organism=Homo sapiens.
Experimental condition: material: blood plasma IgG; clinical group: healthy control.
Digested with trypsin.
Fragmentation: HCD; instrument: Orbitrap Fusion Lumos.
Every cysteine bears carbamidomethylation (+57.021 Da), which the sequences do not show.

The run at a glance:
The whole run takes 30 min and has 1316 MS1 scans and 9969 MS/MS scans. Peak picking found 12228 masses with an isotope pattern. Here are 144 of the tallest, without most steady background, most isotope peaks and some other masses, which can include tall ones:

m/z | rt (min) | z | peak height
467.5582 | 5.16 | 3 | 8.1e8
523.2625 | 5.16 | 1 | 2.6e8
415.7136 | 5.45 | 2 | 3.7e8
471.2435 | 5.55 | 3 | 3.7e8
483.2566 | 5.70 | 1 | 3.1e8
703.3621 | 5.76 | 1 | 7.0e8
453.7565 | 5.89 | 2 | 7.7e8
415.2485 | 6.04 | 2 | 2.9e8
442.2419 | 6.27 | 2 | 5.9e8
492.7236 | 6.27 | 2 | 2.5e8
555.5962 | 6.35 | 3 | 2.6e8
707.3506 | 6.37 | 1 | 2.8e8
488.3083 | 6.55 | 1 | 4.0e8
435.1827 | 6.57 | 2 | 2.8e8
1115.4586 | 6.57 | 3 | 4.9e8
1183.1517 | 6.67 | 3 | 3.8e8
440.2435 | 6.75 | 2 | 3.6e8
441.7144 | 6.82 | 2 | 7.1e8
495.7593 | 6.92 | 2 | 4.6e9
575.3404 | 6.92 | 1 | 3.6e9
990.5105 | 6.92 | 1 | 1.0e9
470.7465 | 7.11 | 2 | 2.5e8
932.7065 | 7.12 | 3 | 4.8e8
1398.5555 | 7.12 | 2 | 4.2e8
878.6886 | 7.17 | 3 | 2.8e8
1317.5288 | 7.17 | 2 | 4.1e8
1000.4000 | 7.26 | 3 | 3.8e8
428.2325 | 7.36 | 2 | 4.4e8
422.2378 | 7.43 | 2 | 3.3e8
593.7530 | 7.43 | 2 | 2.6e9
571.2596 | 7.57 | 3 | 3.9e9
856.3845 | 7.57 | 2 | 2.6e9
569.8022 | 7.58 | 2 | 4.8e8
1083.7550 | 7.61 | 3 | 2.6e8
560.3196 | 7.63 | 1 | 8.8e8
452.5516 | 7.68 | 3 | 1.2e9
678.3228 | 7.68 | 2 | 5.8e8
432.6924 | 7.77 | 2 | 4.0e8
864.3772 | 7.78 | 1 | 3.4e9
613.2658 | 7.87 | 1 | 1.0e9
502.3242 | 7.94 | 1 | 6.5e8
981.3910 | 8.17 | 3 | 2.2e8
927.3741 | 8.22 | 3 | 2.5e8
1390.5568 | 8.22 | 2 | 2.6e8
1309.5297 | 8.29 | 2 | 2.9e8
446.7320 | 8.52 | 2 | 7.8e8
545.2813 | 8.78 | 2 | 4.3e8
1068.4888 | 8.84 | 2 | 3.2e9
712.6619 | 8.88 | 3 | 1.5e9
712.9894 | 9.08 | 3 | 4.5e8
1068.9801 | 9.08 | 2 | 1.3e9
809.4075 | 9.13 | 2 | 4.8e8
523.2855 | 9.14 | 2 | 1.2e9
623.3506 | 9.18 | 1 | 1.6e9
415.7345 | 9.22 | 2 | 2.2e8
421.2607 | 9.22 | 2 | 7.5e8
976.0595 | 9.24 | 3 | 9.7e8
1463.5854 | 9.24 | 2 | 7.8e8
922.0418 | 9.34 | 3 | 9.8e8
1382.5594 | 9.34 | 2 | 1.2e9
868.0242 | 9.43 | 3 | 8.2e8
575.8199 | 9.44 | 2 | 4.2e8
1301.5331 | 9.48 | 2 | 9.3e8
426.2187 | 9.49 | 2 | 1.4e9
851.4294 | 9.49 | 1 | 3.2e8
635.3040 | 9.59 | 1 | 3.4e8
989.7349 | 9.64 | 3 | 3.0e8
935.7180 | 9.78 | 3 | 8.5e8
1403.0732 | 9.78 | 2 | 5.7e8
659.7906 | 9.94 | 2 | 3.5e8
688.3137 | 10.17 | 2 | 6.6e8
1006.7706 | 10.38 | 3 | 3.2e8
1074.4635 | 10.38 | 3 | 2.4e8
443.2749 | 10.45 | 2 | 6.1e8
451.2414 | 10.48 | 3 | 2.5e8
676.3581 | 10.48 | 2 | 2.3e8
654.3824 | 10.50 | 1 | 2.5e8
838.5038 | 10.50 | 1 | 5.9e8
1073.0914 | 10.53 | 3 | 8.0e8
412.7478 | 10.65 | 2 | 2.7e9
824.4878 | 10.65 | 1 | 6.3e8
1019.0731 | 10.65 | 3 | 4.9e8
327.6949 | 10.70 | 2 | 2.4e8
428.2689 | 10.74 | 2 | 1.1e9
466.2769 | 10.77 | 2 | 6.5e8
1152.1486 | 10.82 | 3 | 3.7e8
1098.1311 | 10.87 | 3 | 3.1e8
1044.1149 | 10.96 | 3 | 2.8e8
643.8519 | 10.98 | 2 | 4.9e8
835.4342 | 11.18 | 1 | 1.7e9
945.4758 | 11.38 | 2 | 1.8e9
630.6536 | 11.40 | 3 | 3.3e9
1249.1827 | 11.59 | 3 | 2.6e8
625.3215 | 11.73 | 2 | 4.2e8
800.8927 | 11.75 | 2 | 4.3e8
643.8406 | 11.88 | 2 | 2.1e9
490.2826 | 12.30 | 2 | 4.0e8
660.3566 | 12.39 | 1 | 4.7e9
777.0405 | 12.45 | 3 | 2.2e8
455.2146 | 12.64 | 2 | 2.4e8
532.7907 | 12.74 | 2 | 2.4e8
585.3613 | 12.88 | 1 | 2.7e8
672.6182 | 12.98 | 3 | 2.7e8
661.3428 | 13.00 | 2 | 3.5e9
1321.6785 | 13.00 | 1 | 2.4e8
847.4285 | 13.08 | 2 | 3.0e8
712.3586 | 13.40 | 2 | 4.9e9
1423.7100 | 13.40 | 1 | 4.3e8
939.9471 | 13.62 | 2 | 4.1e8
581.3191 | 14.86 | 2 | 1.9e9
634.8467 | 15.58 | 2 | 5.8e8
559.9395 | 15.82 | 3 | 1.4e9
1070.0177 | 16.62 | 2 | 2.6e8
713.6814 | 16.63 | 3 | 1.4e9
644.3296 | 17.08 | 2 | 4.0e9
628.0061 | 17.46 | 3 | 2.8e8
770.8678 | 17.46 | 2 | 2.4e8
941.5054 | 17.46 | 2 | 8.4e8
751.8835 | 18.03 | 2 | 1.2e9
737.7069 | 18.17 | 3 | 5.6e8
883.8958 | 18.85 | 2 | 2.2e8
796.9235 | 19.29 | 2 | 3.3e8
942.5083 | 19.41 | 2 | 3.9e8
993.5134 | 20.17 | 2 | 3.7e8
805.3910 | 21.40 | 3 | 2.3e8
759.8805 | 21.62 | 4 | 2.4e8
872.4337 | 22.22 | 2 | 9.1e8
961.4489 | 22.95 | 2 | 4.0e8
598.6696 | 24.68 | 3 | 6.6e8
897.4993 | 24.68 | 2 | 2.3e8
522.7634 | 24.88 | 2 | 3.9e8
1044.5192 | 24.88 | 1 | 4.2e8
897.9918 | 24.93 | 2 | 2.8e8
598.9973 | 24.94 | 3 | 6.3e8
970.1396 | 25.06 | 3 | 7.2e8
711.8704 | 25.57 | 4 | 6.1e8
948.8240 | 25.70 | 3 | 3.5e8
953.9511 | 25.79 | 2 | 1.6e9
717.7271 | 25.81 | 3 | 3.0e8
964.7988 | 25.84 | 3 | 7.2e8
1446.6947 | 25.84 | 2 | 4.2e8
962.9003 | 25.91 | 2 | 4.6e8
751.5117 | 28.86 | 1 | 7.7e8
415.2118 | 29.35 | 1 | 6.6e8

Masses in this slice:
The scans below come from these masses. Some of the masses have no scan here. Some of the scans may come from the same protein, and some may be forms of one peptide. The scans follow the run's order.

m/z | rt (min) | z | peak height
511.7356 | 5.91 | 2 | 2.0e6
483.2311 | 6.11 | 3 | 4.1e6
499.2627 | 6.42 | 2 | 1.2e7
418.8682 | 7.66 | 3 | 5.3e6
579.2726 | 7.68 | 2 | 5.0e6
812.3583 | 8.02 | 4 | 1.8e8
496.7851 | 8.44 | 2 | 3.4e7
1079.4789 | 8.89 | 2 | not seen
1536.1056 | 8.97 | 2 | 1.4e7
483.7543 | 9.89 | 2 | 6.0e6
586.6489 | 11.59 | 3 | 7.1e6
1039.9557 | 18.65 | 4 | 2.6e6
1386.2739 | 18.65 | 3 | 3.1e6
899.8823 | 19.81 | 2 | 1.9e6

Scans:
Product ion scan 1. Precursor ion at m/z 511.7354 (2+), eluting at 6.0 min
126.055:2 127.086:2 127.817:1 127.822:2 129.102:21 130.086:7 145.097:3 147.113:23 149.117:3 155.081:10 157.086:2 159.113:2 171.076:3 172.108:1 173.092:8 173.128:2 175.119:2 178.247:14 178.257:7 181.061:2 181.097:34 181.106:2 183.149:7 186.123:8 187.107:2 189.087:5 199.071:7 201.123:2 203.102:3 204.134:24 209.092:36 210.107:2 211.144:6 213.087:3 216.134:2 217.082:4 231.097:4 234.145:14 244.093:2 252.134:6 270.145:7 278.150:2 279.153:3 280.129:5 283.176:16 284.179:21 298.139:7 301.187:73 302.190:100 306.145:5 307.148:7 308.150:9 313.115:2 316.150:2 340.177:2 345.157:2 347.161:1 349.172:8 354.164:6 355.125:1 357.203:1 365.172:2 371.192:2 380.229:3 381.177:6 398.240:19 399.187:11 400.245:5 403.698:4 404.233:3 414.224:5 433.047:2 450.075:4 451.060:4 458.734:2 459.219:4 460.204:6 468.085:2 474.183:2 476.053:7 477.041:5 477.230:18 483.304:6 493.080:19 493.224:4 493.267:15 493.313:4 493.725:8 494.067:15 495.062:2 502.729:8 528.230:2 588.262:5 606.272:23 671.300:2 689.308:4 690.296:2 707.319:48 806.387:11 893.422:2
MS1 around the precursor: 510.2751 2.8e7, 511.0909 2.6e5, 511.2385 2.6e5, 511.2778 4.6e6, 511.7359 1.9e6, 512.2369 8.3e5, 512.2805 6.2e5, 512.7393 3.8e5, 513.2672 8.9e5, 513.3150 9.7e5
Proposed sequence: ESVTEQDSK (99%)
Source protein: Immunoglobulin kappa light chain (P0DOX7) (or a close relative)
Ion assignments:
y1-H2O 129.102
y1-NH3 130.086
y1 147.113
a2 189.087
b2-H2O 199.071
y2-H2O 216.134
b2 217.082
y2 234.145
b3-H2O 298.139
b3 316.150
y6-H2O²⁺ 345.157
y3 349.172
y6²⁺ 354.164
b4-H2O 399.187
y7²⁺ 403.698
y4-H2O 459.219
y4-NH3 460.204
int(TEQD) 474.183
y4 477.230
parent-H2O²⁺ 502.729
b5-H2O 528.230
y5-H2O 588.262
y5 606.272
y6-H2O 689.308
y6-NH3 690.296
y6 707.319
y7 806.387
y8 893.422

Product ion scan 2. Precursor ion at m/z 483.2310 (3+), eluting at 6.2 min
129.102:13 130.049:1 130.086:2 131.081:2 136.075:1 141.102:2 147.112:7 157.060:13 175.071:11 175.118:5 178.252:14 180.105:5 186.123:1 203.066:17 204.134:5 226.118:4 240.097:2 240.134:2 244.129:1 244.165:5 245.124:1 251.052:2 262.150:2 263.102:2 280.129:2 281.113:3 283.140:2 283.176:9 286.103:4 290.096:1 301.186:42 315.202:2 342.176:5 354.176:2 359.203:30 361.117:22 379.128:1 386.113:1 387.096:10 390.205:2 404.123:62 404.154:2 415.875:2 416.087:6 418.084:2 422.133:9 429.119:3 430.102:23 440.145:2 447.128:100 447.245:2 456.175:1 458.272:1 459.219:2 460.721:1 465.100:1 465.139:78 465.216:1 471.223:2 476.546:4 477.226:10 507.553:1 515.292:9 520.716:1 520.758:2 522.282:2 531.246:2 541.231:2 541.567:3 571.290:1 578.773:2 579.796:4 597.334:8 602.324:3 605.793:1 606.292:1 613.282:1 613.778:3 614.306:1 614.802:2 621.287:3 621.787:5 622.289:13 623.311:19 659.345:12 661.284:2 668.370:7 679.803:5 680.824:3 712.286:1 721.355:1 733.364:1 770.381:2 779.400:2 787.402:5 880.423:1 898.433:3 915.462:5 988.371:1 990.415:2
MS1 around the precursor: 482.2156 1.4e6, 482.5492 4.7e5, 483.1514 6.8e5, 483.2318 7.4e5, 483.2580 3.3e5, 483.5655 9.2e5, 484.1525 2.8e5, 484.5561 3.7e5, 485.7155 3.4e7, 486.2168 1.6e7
Proposed sequence: SDSDKQQGSGVPSR (99%)
Source protein: Immunoglobulin lambda variable 5-39 (IGLV5-39, A0A0G2JS06) (or a close relative)
Ion assignments:
a2 175.071
y1 175.118
y3²⁺ 180.105
b2 203.066
int(SGV-H2O) 226.118
int(SGV) 244.129
y2-NH3 245.124
y2 262.150
b3 290.096
y3-NH3 342.176
y3 359.203
y12³⁺ 415.875
y4 458.272
int(SDKQ) 459.219
parent-H2O³⁺ 477.226
y5 515.292
y10²⁺ 522.282
y11²⁺ 579.796
y6 602.324
y12-H2O²⁺ 614.306
y12-NH3²⁺ 614.802
y12²⁺ 623.311
y7 659.345
y13²⁺ 680.824
y8-NH3 770.381
y8 787.402
y9-NH3 898.433
y9 915.462
b10 990.415

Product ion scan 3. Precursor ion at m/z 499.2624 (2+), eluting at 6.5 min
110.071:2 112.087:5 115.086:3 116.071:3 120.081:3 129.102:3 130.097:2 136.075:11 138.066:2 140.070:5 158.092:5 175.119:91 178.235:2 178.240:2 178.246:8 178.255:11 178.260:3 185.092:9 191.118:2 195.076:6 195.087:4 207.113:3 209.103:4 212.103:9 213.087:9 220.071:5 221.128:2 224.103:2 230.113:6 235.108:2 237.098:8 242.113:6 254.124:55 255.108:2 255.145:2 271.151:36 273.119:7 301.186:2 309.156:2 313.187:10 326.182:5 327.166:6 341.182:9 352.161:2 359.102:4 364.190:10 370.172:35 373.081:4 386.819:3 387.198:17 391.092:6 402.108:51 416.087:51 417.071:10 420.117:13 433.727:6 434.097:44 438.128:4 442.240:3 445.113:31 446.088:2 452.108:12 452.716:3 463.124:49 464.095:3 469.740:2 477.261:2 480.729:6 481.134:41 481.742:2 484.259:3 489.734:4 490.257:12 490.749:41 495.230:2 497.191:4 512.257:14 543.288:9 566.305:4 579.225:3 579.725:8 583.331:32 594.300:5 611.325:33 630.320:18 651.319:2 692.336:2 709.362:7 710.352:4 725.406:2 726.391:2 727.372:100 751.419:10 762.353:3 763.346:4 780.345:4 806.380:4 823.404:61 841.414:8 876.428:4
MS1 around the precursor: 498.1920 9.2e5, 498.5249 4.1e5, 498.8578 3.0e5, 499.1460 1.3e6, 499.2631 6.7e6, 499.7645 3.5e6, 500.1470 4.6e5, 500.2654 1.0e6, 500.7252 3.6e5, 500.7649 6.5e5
Proposed sequence: NRPSGVPDR (99%)
Source protein: Immunoglobulin lambda variable 1-40 (IGLV1-40, P01703) (or a close relative)
Ion assignments:
Imm-R-NH3 112.087
y1-NH3 158.092
y1 175.119
int(PS) 185.092
int(PD) 213.087
int(PSG-H2O) 224.103
int(PSG) 242.113
b2-NH3 254.124
b2 271.151
y2-NH3 273.119
int(PSGV) 341.182
y7²⁺ 364.190
y3-NH3 370.172
y3 387.198
y8-NH3²⁺ 433.727
y8²⁺ 442.240
a5 484.259
parent-H2O²⁺ 490.257
parent-NH3²⁺ 490.749
b5-NH3 495.230
b5 512.257
y5 543.288
a6 583.331
b6-NH3 594.300
b6 611.325
y6 630.320
y7-H2O 709.362
y7-NH3 710.352
y7 727.372
b8-NH3 806.380
b8 823.404

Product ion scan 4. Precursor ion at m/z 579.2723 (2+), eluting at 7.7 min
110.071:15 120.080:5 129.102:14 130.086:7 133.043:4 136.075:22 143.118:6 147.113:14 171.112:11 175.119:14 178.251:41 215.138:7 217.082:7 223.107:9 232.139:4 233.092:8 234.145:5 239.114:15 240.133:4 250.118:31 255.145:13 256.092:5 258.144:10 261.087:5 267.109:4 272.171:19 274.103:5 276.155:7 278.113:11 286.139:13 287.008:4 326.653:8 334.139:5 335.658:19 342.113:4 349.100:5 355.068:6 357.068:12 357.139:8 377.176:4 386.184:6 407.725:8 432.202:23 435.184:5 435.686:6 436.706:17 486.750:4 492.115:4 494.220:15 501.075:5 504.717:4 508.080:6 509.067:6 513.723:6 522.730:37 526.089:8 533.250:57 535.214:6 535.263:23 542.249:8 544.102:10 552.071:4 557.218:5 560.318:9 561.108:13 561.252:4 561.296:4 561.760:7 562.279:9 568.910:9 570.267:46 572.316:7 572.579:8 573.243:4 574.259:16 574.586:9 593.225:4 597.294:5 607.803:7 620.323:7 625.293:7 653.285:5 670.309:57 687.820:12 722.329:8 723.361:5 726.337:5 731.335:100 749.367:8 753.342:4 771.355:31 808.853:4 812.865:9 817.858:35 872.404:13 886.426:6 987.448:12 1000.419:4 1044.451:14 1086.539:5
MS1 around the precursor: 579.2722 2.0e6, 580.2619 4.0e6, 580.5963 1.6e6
Proposed sequence: LGDTTHTCPR (99%)
Source protein: Immunoglobulin heavy constant gamma 3 (IGHG3, P01860)
Ion assignments:
Imm-H 110.071
Imm-C(cam) 133.043
a2 143.118
b2 171.112
y1 175.119
int(DT) 217.082
int(TH) 239.114
y2-NH3 255.145
int(GDT-H2O) 256.092
a3 258.144
y2 272.171
int(GDT) 274.103
b3 286.139
y5-H2O²⁺ 326.653
y5²⁺ 335.658
y6-H2O²⁺ 377.176
y6²⁺ 386.184
y3 432.202
y7²⁺ 436.706
y8²⁺ 494.220
y9-H2O²⁺ 513.723
y9²⁺ 522.730
y4 533.250
parent-H2O²⁺ 570.267
b6 625.293
y5-NH3 653.285
y5 670.309
b7 726.337
y6-H2O 753.342
y6 771.355
y7 872.404
y9 1044.451

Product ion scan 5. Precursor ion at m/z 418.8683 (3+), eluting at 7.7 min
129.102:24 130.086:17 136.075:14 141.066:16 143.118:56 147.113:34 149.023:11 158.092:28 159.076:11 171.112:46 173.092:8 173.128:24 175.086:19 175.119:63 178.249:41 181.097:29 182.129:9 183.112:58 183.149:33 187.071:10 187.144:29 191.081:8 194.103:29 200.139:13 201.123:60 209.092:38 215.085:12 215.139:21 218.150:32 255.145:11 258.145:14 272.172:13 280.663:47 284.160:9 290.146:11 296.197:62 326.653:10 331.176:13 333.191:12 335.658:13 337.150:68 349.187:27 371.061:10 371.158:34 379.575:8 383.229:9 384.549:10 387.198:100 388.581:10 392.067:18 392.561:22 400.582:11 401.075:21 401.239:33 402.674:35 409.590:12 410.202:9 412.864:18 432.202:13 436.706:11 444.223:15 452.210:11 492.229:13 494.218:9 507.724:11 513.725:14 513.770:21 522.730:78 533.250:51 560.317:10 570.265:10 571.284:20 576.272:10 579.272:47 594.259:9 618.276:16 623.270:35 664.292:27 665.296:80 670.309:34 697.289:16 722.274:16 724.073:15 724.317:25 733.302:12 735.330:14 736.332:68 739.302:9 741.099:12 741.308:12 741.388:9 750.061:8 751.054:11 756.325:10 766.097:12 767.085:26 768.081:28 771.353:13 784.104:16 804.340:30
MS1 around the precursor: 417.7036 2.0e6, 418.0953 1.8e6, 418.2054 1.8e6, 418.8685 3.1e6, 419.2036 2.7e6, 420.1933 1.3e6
Against scan 4, this peptide measures about 97.05 Da heavier. The two peak together, so the shorter may have broken off the longer in the ion source. The peaks in common include that scan's y3, y4, y5, y5²⁺, y6, y7²⁺, y8²⁺ and y9²⁺.
Proposed sequence: PLGDTTHTCPR (99%)
Source protein: Immunoglobulin heavy constant gamma 3 (IGHG3, P01860)
Ion assignments:
y1-NH3 158.092
y1 175.119
a2 183.149
y2-NH3 255.145
y2 272.172
y5-H2O²⁺ 326.653
y5²⁺ 335.658
parent-H2O³⁺ 412.864
y3 432.202
y7²⁺ 436.706
y8²⁺ 494.218
y9-H2O²⁺ 513.725
y9²⁺ 522.730
y4 533.250
y10-H2O²⁺ 570.265
y10²⁺ 579.272
y5 670.309
y6 771.353

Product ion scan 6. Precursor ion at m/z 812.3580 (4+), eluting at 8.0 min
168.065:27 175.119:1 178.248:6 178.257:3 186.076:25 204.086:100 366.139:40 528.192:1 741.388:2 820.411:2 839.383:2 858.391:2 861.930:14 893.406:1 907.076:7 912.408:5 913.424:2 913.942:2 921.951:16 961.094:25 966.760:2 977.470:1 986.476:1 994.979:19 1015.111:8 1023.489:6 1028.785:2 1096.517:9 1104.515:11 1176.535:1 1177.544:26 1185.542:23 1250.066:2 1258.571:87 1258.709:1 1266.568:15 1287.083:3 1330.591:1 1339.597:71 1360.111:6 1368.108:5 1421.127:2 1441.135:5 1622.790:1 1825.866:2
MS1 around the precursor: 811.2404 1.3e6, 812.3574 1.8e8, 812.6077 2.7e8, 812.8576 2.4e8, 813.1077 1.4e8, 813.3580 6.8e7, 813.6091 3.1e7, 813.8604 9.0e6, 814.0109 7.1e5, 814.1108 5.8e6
Proposed sequence: unidentified

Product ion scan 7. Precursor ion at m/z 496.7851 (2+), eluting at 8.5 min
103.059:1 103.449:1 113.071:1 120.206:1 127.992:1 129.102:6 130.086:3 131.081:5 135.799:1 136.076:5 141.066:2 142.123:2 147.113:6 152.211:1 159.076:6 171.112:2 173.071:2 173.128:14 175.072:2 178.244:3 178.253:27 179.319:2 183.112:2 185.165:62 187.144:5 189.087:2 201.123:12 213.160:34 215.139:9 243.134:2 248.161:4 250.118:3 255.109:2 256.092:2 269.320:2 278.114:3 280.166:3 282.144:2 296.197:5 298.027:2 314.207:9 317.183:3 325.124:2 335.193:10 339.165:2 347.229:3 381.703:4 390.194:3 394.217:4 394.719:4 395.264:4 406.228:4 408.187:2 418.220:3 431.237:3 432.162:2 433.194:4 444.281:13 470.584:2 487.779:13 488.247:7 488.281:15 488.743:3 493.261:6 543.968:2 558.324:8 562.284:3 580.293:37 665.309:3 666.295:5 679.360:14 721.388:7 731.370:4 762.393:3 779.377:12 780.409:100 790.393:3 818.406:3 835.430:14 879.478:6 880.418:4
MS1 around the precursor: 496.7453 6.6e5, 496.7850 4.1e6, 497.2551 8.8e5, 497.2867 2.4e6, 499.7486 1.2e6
Proposed sequence: LVTVSSASTK (99%)
Source protein: Immunoglobulin gamma-1 heavy chain (P0DOX5)
Ion assignments:
y1-H2O 129.102
y1-NH3 130.086
int(SA-CO) 131.081
int(SA-H2O) 141.066
y1 147.113
int(SA) 159.076
int(VT-CO) 173.128
int(SS) 175.072
int(VT-H2O) 183.112
a2 185.165
int(ST) 189.087
int(VT) 201.123
b2 213.160
y2 248.161
b3-H2O 296.197
b3 314.207
y3-H2O 317.183
y3 335.193
y8-H2O²⁺ 381.703
b4-H2O 395.264
y4 406.228
y9-H2O²⁺ 431.237
parent-H2O²⁺ 487.779
parent-H2O²⁺ isotope 488.281
y5 493.261
y6-H2O 562.284
y6 580.293
y7 679.360
y8-H2O 762.393
y8 780.409
y9 879.478

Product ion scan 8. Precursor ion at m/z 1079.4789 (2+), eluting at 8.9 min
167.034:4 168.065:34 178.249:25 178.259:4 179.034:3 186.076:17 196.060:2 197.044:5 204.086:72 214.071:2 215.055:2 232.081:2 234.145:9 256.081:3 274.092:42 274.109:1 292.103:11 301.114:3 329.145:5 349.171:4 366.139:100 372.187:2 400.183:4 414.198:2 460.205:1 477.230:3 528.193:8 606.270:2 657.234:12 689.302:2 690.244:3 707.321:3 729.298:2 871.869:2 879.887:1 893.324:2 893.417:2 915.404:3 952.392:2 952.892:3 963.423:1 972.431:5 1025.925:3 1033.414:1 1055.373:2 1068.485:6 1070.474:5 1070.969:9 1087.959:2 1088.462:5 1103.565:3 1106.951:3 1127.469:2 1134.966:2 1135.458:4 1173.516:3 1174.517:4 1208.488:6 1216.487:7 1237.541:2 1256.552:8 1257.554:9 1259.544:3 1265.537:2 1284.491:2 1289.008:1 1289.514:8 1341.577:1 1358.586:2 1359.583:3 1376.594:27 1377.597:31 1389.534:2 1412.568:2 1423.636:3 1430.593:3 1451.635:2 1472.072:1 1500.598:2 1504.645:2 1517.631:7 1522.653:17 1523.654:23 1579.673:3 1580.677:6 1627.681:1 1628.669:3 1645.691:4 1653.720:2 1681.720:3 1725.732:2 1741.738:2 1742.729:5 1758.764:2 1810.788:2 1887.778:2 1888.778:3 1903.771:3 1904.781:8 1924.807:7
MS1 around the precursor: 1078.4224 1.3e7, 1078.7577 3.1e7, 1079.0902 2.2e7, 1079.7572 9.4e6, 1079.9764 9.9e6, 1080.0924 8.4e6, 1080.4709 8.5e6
Proposed sequence: VDNALQSGNSQESVTEQDSK, carrying a sodium ion in place of a proton (+21.982 Da) at an undetermined site (40%) or anything else (60%)
Source protein: Immunoglobulin kappa light chain (P0DOX7) (or a close relative), if the peptide is right
Ion assignments:
y2 234.145
b3 329.145
y3 349.171
a4 372.187
b4 400.183
y4-NH3 460.205
y4 477.230
y5 606.270
y6-H2O 689.302
y6 707.321
y16²⁺ 879.887
y8 893.417
y17²⁺ 915.404
y18-H2O²⁺ 963.423
y18²⁺ 972.431
parent-H2O²⁺ 1070.474
parent-NH3²⁺ 1070.969
a12 1237.541
y11 1259.544
b12 1265.537
a14 1423.636
y13 1430.593
b14 1451.635
y14-NH3 1500.598
y14 1517.631
y15-H2O 1627.681
y15-NH3 1628.669
y15 1645.691
a16 1653.720
b16 1681.720
y16-NH3 1741.738
y16-NH3 isotope 1742.729
y16 1758.764
b18 1924.807

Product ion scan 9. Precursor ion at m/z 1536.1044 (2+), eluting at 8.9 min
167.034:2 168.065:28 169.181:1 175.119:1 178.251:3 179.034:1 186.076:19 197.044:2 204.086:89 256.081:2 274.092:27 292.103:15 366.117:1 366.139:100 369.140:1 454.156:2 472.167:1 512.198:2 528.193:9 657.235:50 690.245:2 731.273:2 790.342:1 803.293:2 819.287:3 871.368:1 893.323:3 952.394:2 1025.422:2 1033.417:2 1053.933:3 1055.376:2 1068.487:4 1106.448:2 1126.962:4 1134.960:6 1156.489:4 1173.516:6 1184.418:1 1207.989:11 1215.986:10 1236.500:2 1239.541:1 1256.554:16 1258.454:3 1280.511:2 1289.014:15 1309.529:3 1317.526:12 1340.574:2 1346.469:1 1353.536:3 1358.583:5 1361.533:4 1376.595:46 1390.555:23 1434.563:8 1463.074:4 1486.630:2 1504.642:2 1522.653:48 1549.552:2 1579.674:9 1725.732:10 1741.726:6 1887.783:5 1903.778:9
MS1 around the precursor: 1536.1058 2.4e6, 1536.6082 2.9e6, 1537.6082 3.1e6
Proposed sequence: unidentified

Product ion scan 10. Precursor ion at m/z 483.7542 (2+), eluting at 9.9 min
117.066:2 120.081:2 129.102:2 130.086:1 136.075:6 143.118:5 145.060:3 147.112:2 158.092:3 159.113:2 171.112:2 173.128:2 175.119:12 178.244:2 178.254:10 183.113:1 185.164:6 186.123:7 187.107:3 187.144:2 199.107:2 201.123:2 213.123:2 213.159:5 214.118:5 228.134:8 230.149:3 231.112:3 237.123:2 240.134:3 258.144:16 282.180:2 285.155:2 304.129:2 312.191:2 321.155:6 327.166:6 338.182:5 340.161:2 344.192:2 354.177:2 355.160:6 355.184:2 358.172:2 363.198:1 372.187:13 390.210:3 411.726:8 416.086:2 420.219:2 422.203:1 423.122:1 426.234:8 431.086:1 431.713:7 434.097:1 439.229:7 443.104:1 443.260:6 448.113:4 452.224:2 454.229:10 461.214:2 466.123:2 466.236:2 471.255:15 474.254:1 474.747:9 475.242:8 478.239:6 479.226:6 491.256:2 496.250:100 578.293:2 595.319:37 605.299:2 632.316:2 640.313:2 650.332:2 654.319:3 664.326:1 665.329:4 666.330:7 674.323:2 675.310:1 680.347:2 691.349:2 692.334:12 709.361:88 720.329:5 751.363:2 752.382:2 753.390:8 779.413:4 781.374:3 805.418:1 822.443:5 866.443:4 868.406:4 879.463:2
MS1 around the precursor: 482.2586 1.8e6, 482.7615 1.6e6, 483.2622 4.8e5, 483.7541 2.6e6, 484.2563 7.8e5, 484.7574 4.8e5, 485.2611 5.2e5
Proposed sequence: SGINVGTYR (99%)
Source protein: Immunoglobulin lambda variable 5-39 (IGLV5-39, A0A0G2JS06) (or a close relative)
Ion assignments:
a2 117.066
Imm-Y 136.075
int(GI-CO) 143.118
b2 145.060
y1-NH3 158.092
int(GI) 171.112
y1 175.119
int(NV-CO) 186.123
int(NV) 214.118
int(IN) 228.134
a3 230.149
b3-H2O 240.134
b3 258.144
int(GIN) 285.155
y2-NH3 321.155
y2 338.182
a4 344.192
b4-H2O 354.177
b4-NH3 355.160
y6²⁺ 355.184
b4 372.187
y7²⁺ 411.726
y3-NH3 422.203
y3 439.229
a5 443.260
b5-NH3 454.229
b5 471.255
parent-H2O²⁺ 474.747
parent-NH3²⁺ 475.242
y4-H2O 478.239
y4-NH3 479.226
y4 496.250
y5-NH3 578.293
y5 595.319
y6-H2O 691.349
y6-NH3 692.334
y6 709.361
y7-NH3 805.418
y7 822.443
y8 879.463

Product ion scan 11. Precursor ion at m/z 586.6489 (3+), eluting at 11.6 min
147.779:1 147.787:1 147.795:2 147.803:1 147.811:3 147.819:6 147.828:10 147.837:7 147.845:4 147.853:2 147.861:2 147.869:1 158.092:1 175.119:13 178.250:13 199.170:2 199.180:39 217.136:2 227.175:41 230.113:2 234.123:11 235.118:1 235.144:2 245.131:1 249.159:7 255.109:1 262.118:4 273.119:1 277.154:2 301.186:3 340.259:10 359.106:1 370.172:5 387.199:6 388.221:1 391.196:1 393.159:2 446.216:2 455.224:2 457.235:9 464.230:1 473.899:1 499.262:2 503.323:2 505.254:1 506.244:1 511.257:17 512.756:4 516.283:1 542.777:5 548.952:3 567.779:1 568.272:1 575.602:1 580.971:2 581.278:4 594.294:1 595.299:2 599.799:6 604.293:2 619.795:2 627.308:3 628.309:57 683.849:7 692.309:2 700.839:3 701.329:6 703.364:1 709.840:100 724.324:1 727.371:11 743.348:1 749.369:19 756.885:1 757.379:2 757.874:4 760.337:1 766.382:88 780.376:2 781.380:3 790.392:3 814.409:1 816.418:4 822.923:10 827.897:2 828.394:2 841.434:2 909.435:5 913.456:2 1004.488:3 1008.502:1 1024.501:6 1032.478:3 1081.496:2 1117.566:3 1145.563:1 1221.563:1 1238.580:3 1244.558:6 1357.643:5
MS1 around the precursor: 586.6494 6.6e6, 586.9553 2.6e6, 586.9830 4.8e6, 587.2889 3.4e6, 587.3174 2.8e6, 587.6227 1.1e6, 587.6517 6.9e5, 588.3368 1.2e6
Against scan 3, the neutral mass is about 760.41 Da heavier. Recurring here: scan 3's y1, y3 and y7.
Proposed sequence: LLIYGNSNRPSGVPDR (99%)
Source protein: Immunoglobulin lambda variable 1-40 (IGLV1-40, P01703)
Ion assignments:
y1-NH3 158.092
y1 175.119
a2 199.180
b2 227.175
int(IY-CO) 249.159
y2-NH3 273.119
int(IY) 277.154
b3 340.259
y3-NH3 370.172
y3 387.199
y9²⁺ 499.262
b4 503.323
y14³⁺ 511.257
b9²⁺ 516.283
y10²⁺ 542.777
y15³⁺ 548.952
parent-NH3³⁺ 580.971
y11²⁺ 599.799
y12-NH3²⁺ 619.795
y12²⁺ 628.309
y13-H2O²⁺ 700.839
y13-NH3²⁺ 701.329
y13²⁺ 709.840
y7 727.371
y14-H2O²⁺ 757.379
y14-NH3²⁺ 757.874
y14²⁺ 766.382
y15-NH3²⁺ 814.409
y15²⁺ 822.923
y12-NH3 1238.580

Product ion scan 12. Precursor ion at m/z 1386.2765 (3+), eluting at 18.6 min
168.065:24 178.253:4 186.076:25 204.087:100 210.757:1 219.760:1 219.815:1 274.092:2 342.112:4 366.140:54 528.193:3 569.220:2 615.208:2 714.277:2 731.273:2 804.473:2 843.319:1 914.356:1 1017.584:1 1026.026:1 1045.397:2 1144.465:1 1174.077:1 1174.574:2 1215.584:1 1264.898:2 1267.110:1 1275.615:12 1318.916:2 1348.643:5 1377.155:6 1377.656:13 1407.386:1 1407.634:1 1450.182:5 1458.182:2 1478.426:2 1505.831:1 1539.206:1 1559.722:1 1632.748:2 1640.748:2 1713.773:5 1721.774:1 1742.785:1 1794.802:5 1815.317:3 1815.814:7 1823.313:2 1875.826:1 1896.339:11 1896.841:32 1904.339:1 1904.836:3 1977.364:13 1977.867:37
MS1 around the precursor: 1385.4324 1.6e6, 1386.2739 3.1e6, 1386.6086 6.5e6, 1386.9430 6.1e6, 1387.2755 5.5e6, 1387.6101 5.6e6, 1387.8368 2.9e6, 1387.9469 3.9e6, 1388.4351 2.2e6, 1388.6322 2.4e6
Proposed sequence: LAGKPTHVN[Glycan:HexNAc5Hex4Fuc1]VSVVMAEVDGTCY (90%)
Source protein: Isoform 1 of Immunoglobulin heavy constant alpha 1 (IGHA1, P01876-1)
Ion assignments:
HexNAc-2H2O oxonium 168.065
HexNAc-H2O oxonium 186.076
HexNAc oxonium 204.087
y2 342.112
HexHexNAc oxonium 366.140
Hex2HexNAc oxonium 528.193
y5 615.208
y6 714.277
b8 804.473
y7 843.319
y8 914.356
b10 1017.584
y9 1045.397
y10 1144.465
Y0²⁺ 1174.077
Y0²⁺ isotope 1174.574
Y1²⁺ 1275.615
Y1+Fuc²⁺ 1348.643
Y2²⁺ 1377.155
Y2²⁺ isotope 1377.656
Y2+Fuc²⁺ 1450.182
Y3²⁺ 1458.182
Y4²⁺ 1539.206

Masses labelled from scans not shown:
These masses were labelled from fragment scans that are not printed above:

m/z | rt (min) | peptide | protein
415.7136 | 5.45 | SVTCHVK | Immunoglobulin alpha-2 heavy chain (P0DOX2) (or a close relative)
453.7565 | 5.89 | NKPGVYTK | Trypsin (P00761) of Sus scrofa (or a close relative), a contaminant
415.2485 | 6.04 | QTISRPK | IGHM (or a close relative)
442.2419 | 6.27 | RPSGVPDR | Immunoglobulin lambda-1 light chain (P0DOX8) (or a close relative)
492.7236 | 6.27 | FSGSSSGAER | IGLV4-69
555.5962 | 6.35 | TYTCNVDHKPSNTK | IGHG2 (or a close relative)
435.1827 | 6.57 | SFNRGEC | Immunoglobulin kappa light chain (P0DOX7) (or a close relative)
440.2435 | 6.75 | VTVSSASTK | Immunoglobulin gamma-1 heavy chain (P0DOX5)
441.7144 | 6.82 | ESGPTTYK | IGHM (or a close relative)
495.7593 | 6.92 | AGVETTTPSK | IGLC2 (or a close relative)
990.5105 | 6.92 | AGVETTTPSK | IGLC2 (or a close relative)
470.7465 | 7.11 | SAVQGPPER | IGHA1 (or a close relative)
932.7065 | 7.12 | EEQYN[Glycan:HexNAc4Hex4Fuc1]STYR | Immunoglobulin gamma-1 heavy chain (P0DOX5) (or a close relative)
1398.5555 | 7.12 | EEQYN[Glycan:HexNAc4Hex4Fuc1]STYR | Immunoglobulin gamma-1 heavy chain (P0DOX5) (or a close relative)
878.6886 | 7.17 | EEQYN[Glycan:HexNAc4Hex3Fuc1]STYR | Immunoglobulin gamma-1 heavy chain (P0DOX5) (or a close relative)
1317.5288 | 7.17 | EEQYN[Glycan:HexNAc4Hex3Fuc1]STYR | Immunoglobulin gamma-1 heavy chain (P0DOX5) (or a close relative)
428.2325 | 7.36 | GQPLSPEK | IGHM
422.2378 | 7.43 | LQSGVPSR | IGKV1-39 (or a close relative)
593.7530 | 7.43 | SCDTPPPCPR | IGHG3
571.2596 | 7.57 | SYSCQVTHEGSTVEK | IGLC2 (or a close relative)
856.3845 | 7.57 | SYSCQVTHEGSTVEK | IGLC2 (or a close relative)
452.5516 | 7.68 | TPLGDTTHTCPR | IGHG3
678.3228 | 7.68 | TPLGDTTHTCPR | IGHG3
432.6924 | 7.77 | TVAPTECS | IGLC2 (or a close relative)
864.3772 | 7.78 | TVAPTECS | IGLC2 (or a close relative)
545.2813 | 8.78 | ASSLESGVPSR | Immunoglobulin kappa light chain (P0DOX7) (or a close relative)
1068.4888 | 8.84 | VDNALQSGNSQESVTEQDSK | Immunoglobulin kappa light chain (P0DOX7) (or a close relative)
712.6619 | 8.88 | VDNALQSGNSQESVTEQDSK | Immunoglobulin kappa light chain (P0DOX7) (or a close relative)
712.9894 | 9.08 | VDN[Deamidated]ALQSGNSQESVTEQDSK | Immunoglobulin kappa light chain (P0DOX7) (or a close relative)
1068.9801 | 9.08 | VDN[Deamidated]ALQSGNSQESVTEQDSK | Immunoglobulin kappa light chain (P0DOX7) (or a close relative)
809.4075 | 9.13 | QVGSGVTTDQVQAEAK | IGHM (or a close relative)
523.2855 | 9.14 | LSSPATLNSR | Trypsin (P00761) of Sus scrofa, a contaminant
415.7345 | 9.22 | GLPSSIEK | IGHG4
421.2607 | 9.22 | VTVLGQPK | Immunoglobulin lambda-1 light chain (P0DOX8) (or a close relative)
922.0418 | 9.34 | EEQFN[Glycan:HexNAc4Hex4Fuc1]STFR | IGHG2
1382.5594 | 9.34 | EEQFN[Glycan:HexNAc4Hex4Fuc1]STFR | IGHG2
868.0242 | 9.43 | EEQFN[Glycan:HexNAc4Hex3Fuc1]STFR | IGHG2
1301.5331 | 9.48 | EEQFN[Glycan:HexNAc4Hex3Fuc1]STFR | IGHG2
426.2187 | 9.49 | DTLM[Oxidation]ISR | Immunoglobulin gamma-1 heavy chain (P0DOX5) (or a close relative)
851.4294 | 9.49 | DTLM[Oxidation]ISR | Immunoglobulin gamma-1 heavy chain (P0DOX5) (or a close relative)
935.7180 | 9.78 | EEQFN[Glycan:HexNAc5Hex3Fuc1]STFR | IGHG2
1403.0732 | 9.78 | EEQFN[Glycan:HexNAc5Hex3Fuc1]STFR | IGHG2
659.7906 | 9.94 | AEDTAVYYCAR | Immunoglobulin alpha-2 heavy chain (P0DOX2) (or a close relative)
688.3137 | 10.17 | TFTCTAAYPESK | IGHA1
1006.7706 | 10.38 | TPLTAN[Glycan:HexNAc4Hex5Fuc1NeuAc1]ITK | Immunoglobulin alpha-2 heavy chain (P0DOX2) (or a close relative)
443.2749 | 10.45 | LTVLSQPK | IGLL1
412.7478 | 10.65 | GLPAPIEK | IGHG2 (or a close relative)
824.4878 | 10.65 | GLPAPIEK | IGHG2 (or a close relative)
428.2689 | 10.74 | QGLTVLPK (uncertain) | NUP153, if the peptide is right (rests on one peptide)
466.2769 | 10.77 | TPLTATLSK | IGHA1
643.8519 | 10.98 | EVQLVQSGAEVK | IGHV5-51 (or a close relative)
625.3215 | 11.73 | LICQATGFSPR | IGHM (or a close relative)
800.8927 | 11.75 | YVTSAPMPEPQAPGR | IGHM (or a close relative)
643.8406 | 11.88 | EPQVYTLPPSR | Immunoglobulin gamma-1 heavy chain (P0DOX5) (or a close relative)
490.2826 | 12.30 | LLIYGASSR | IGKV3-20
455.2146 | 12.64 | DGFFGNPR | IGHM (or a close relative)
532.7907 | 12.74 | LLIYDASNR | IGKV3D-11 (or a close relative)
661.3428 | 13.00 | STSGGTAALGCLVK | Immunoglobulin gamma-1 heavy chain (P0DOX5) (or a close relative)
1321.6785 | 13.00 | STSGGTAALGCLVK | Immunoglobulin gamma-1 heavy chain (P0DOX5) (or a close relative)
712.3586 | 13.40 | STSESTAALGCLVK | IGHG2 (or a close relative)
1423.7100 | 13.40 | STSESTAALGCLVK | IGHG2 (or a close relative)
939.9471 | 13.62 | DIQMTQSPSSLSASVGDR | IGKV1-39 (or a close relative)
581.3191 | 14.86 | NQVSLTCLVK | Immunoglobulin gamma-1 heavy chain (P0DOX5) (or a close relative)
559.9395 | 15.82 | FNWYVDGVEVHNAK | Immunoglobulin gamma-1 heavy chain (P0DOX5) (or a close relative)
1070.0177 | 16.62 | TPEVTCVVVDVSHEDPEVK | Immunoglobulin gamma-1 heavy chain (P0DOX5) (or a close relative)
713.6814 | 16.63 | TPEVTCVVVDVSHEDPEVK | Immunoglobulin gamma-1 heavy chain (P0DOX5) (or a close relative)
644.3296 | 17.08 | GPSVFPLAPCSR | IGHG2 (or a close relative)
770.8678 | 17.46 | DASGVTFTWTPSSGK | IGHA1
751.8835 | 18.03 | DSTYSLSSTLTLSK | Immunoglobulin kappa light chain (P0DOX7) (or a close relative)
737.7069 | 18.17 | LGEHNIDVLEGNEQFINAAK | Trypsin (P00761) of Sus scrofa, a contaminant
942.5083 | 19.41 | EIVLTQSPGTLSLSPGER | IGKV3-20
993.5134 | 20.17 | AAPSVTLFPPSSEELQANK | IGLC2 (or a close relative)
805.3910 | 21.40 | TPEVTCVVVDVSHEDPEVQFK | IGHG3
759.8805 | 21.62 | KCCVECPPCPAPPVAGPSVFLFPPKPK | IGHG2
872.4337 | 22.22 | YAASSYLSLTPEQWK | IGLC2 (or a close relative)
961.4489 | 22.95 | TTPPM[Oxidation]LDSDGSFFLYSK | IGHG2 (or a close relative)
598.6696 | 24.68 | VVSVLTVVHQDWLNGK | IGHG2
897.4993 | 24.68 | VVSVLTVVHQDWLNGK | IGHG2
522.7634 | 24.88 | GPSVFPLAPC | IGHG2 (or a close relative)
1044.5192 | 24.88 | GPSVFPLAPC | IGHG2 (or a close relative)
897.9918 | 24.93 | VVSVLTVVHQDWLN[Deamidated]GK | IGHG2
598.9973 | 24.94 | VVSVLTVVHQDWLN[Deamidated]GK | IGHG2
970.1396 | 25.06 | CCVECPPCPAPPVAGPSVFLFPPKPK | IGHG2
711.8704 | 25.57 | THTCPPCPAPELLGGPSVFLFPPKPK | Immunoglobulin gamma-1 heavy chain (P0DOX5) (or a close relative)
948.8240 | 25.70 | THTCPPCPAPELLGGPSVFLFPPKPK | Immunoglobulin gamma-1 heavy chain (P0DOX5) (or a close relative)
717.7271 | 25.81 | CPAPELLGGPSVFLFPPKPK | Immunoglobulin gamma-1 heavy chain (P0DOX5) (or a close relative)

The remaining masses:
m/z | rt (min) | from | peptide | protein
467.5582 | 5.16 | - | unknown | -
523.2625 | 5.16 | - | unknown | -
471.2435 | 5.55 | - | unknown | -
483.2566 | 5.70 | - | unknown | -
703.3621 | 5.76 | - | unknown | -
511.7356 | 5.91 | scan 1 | ESVTEQDSK | Immunoglobulin kappa light chain (P0DOX7) (or a close relative)
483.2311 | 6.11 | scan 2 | SDSDKQQGSGVPSR | IGLV5-39 (or a close relative)
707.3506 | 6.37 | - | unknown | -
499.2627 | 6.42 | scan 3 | NRPSGVPDR | IGLV1-40 (or a close relative)
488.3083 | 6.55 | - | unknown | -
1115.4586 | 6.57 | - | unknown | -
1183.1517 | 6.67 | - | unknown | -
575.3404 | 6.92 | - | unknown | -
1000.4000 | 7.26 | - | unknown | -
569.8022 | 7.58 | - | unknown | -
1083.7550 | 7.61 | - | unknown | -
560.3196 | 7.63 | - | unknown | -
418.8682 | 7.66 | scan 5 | PLGDTTHTCPR | IGHG3
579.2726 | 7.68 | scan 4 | LGDTTHTCPR | IGHG3
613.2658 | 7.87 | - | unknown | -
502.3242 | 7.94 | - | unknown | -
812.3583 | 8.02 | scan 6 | unknown | -
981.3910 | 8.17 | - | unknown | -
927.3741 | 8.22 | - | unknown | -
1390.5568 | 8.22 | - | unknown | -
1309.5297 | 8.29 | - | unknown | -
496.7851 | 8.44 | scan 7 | LVTVSSASTK | Immunoglobulin gamma-1 heavy chain (P0DOX5)
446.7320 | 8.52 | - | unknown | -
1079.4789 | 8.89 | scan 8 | VDNALQSGNSQESVTEQDSK with a sodium ion in place of a proton (+21.982 Da) (unlocalised) (only a guess) | Immunoglobulin kappa light chain (P0DOX7) (or a close relative), if the peptide is right
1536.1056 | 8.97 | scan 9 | unknown | -
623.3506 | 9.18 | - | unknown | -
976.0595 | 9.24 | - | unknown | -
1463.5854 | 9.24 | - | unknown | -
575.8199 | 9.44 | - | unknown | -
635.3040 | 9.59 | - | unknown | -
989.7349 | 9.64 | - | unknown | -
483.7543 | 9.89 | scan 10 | SGINVGTYR | IGLV5-39 (or a close relative)
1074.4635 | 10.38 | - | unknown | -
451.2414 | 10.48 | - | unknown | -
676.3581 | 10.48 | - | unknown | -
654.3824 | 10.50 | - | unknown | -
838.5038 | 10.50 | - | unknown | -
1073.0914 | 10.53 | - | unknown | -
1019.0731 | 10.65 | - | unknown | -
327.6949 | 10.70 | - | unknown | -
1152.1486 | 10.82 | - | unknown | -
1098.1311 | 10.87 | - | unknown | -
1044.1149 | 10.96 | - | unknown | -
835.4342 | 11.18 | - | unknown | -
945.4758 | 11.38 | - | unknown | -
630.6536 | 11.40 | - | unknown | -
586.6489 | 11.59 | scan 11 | LLIYGNSNRPSGVPDR | IGLV1-40
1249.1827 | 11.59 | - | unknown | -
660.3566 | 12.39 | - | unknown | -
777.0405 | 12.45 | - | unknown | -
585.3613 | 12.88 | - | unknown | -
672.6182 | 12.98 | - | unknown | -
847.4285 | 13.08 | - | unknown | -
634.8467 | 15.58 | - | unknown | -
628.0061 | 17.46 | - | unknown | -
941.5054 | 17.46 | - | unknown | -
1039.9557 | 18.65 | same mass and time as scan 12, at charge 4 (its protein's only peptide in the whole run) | LAGKPTHVN[Glycan:HexNAc5Hex4Fuc1]VSVVMAEVDGTCY | IGHA1 (rests on one peptide)
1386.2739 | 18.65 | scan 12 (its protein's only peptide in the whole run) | LAGKPTHVN[Glycan:HexNAc5Hex4Fuc1]VSVVMAEVDGTCY | IGHA1 (rests on one peptide)
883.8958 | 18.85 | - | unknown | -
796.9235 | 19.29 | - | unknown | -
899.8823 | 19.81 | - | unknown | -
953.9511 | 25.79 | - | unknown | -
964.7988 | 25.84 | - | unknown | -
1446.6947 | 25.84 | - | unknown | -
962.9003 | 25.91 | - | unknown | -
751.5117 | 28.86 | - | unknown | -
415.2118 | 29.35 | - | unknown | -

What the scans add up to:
- Scans 2 and 10: 2 peptides of Immunoglobulin lambda variable 5-39 (IGLV5-39, A0A0G2JS06). These scans cover residues 45-53 and 73-86 of its 123 residues. Each could also come from a close relative.
- Scans 3 and 11: 2 peptides of Immunoglobulin lambda variable 1-40 (IGLV1-40, P01703). These scans cover residues 67-82 of its 118 residues. 1 of the peptides could also come from a close relative.
- Scans 4 and 5: 2 peptides of Immunoglobulin heavy constant gamma 3 (IGHG3, P01860). These scans cover residues 103-113 of its 446 residues.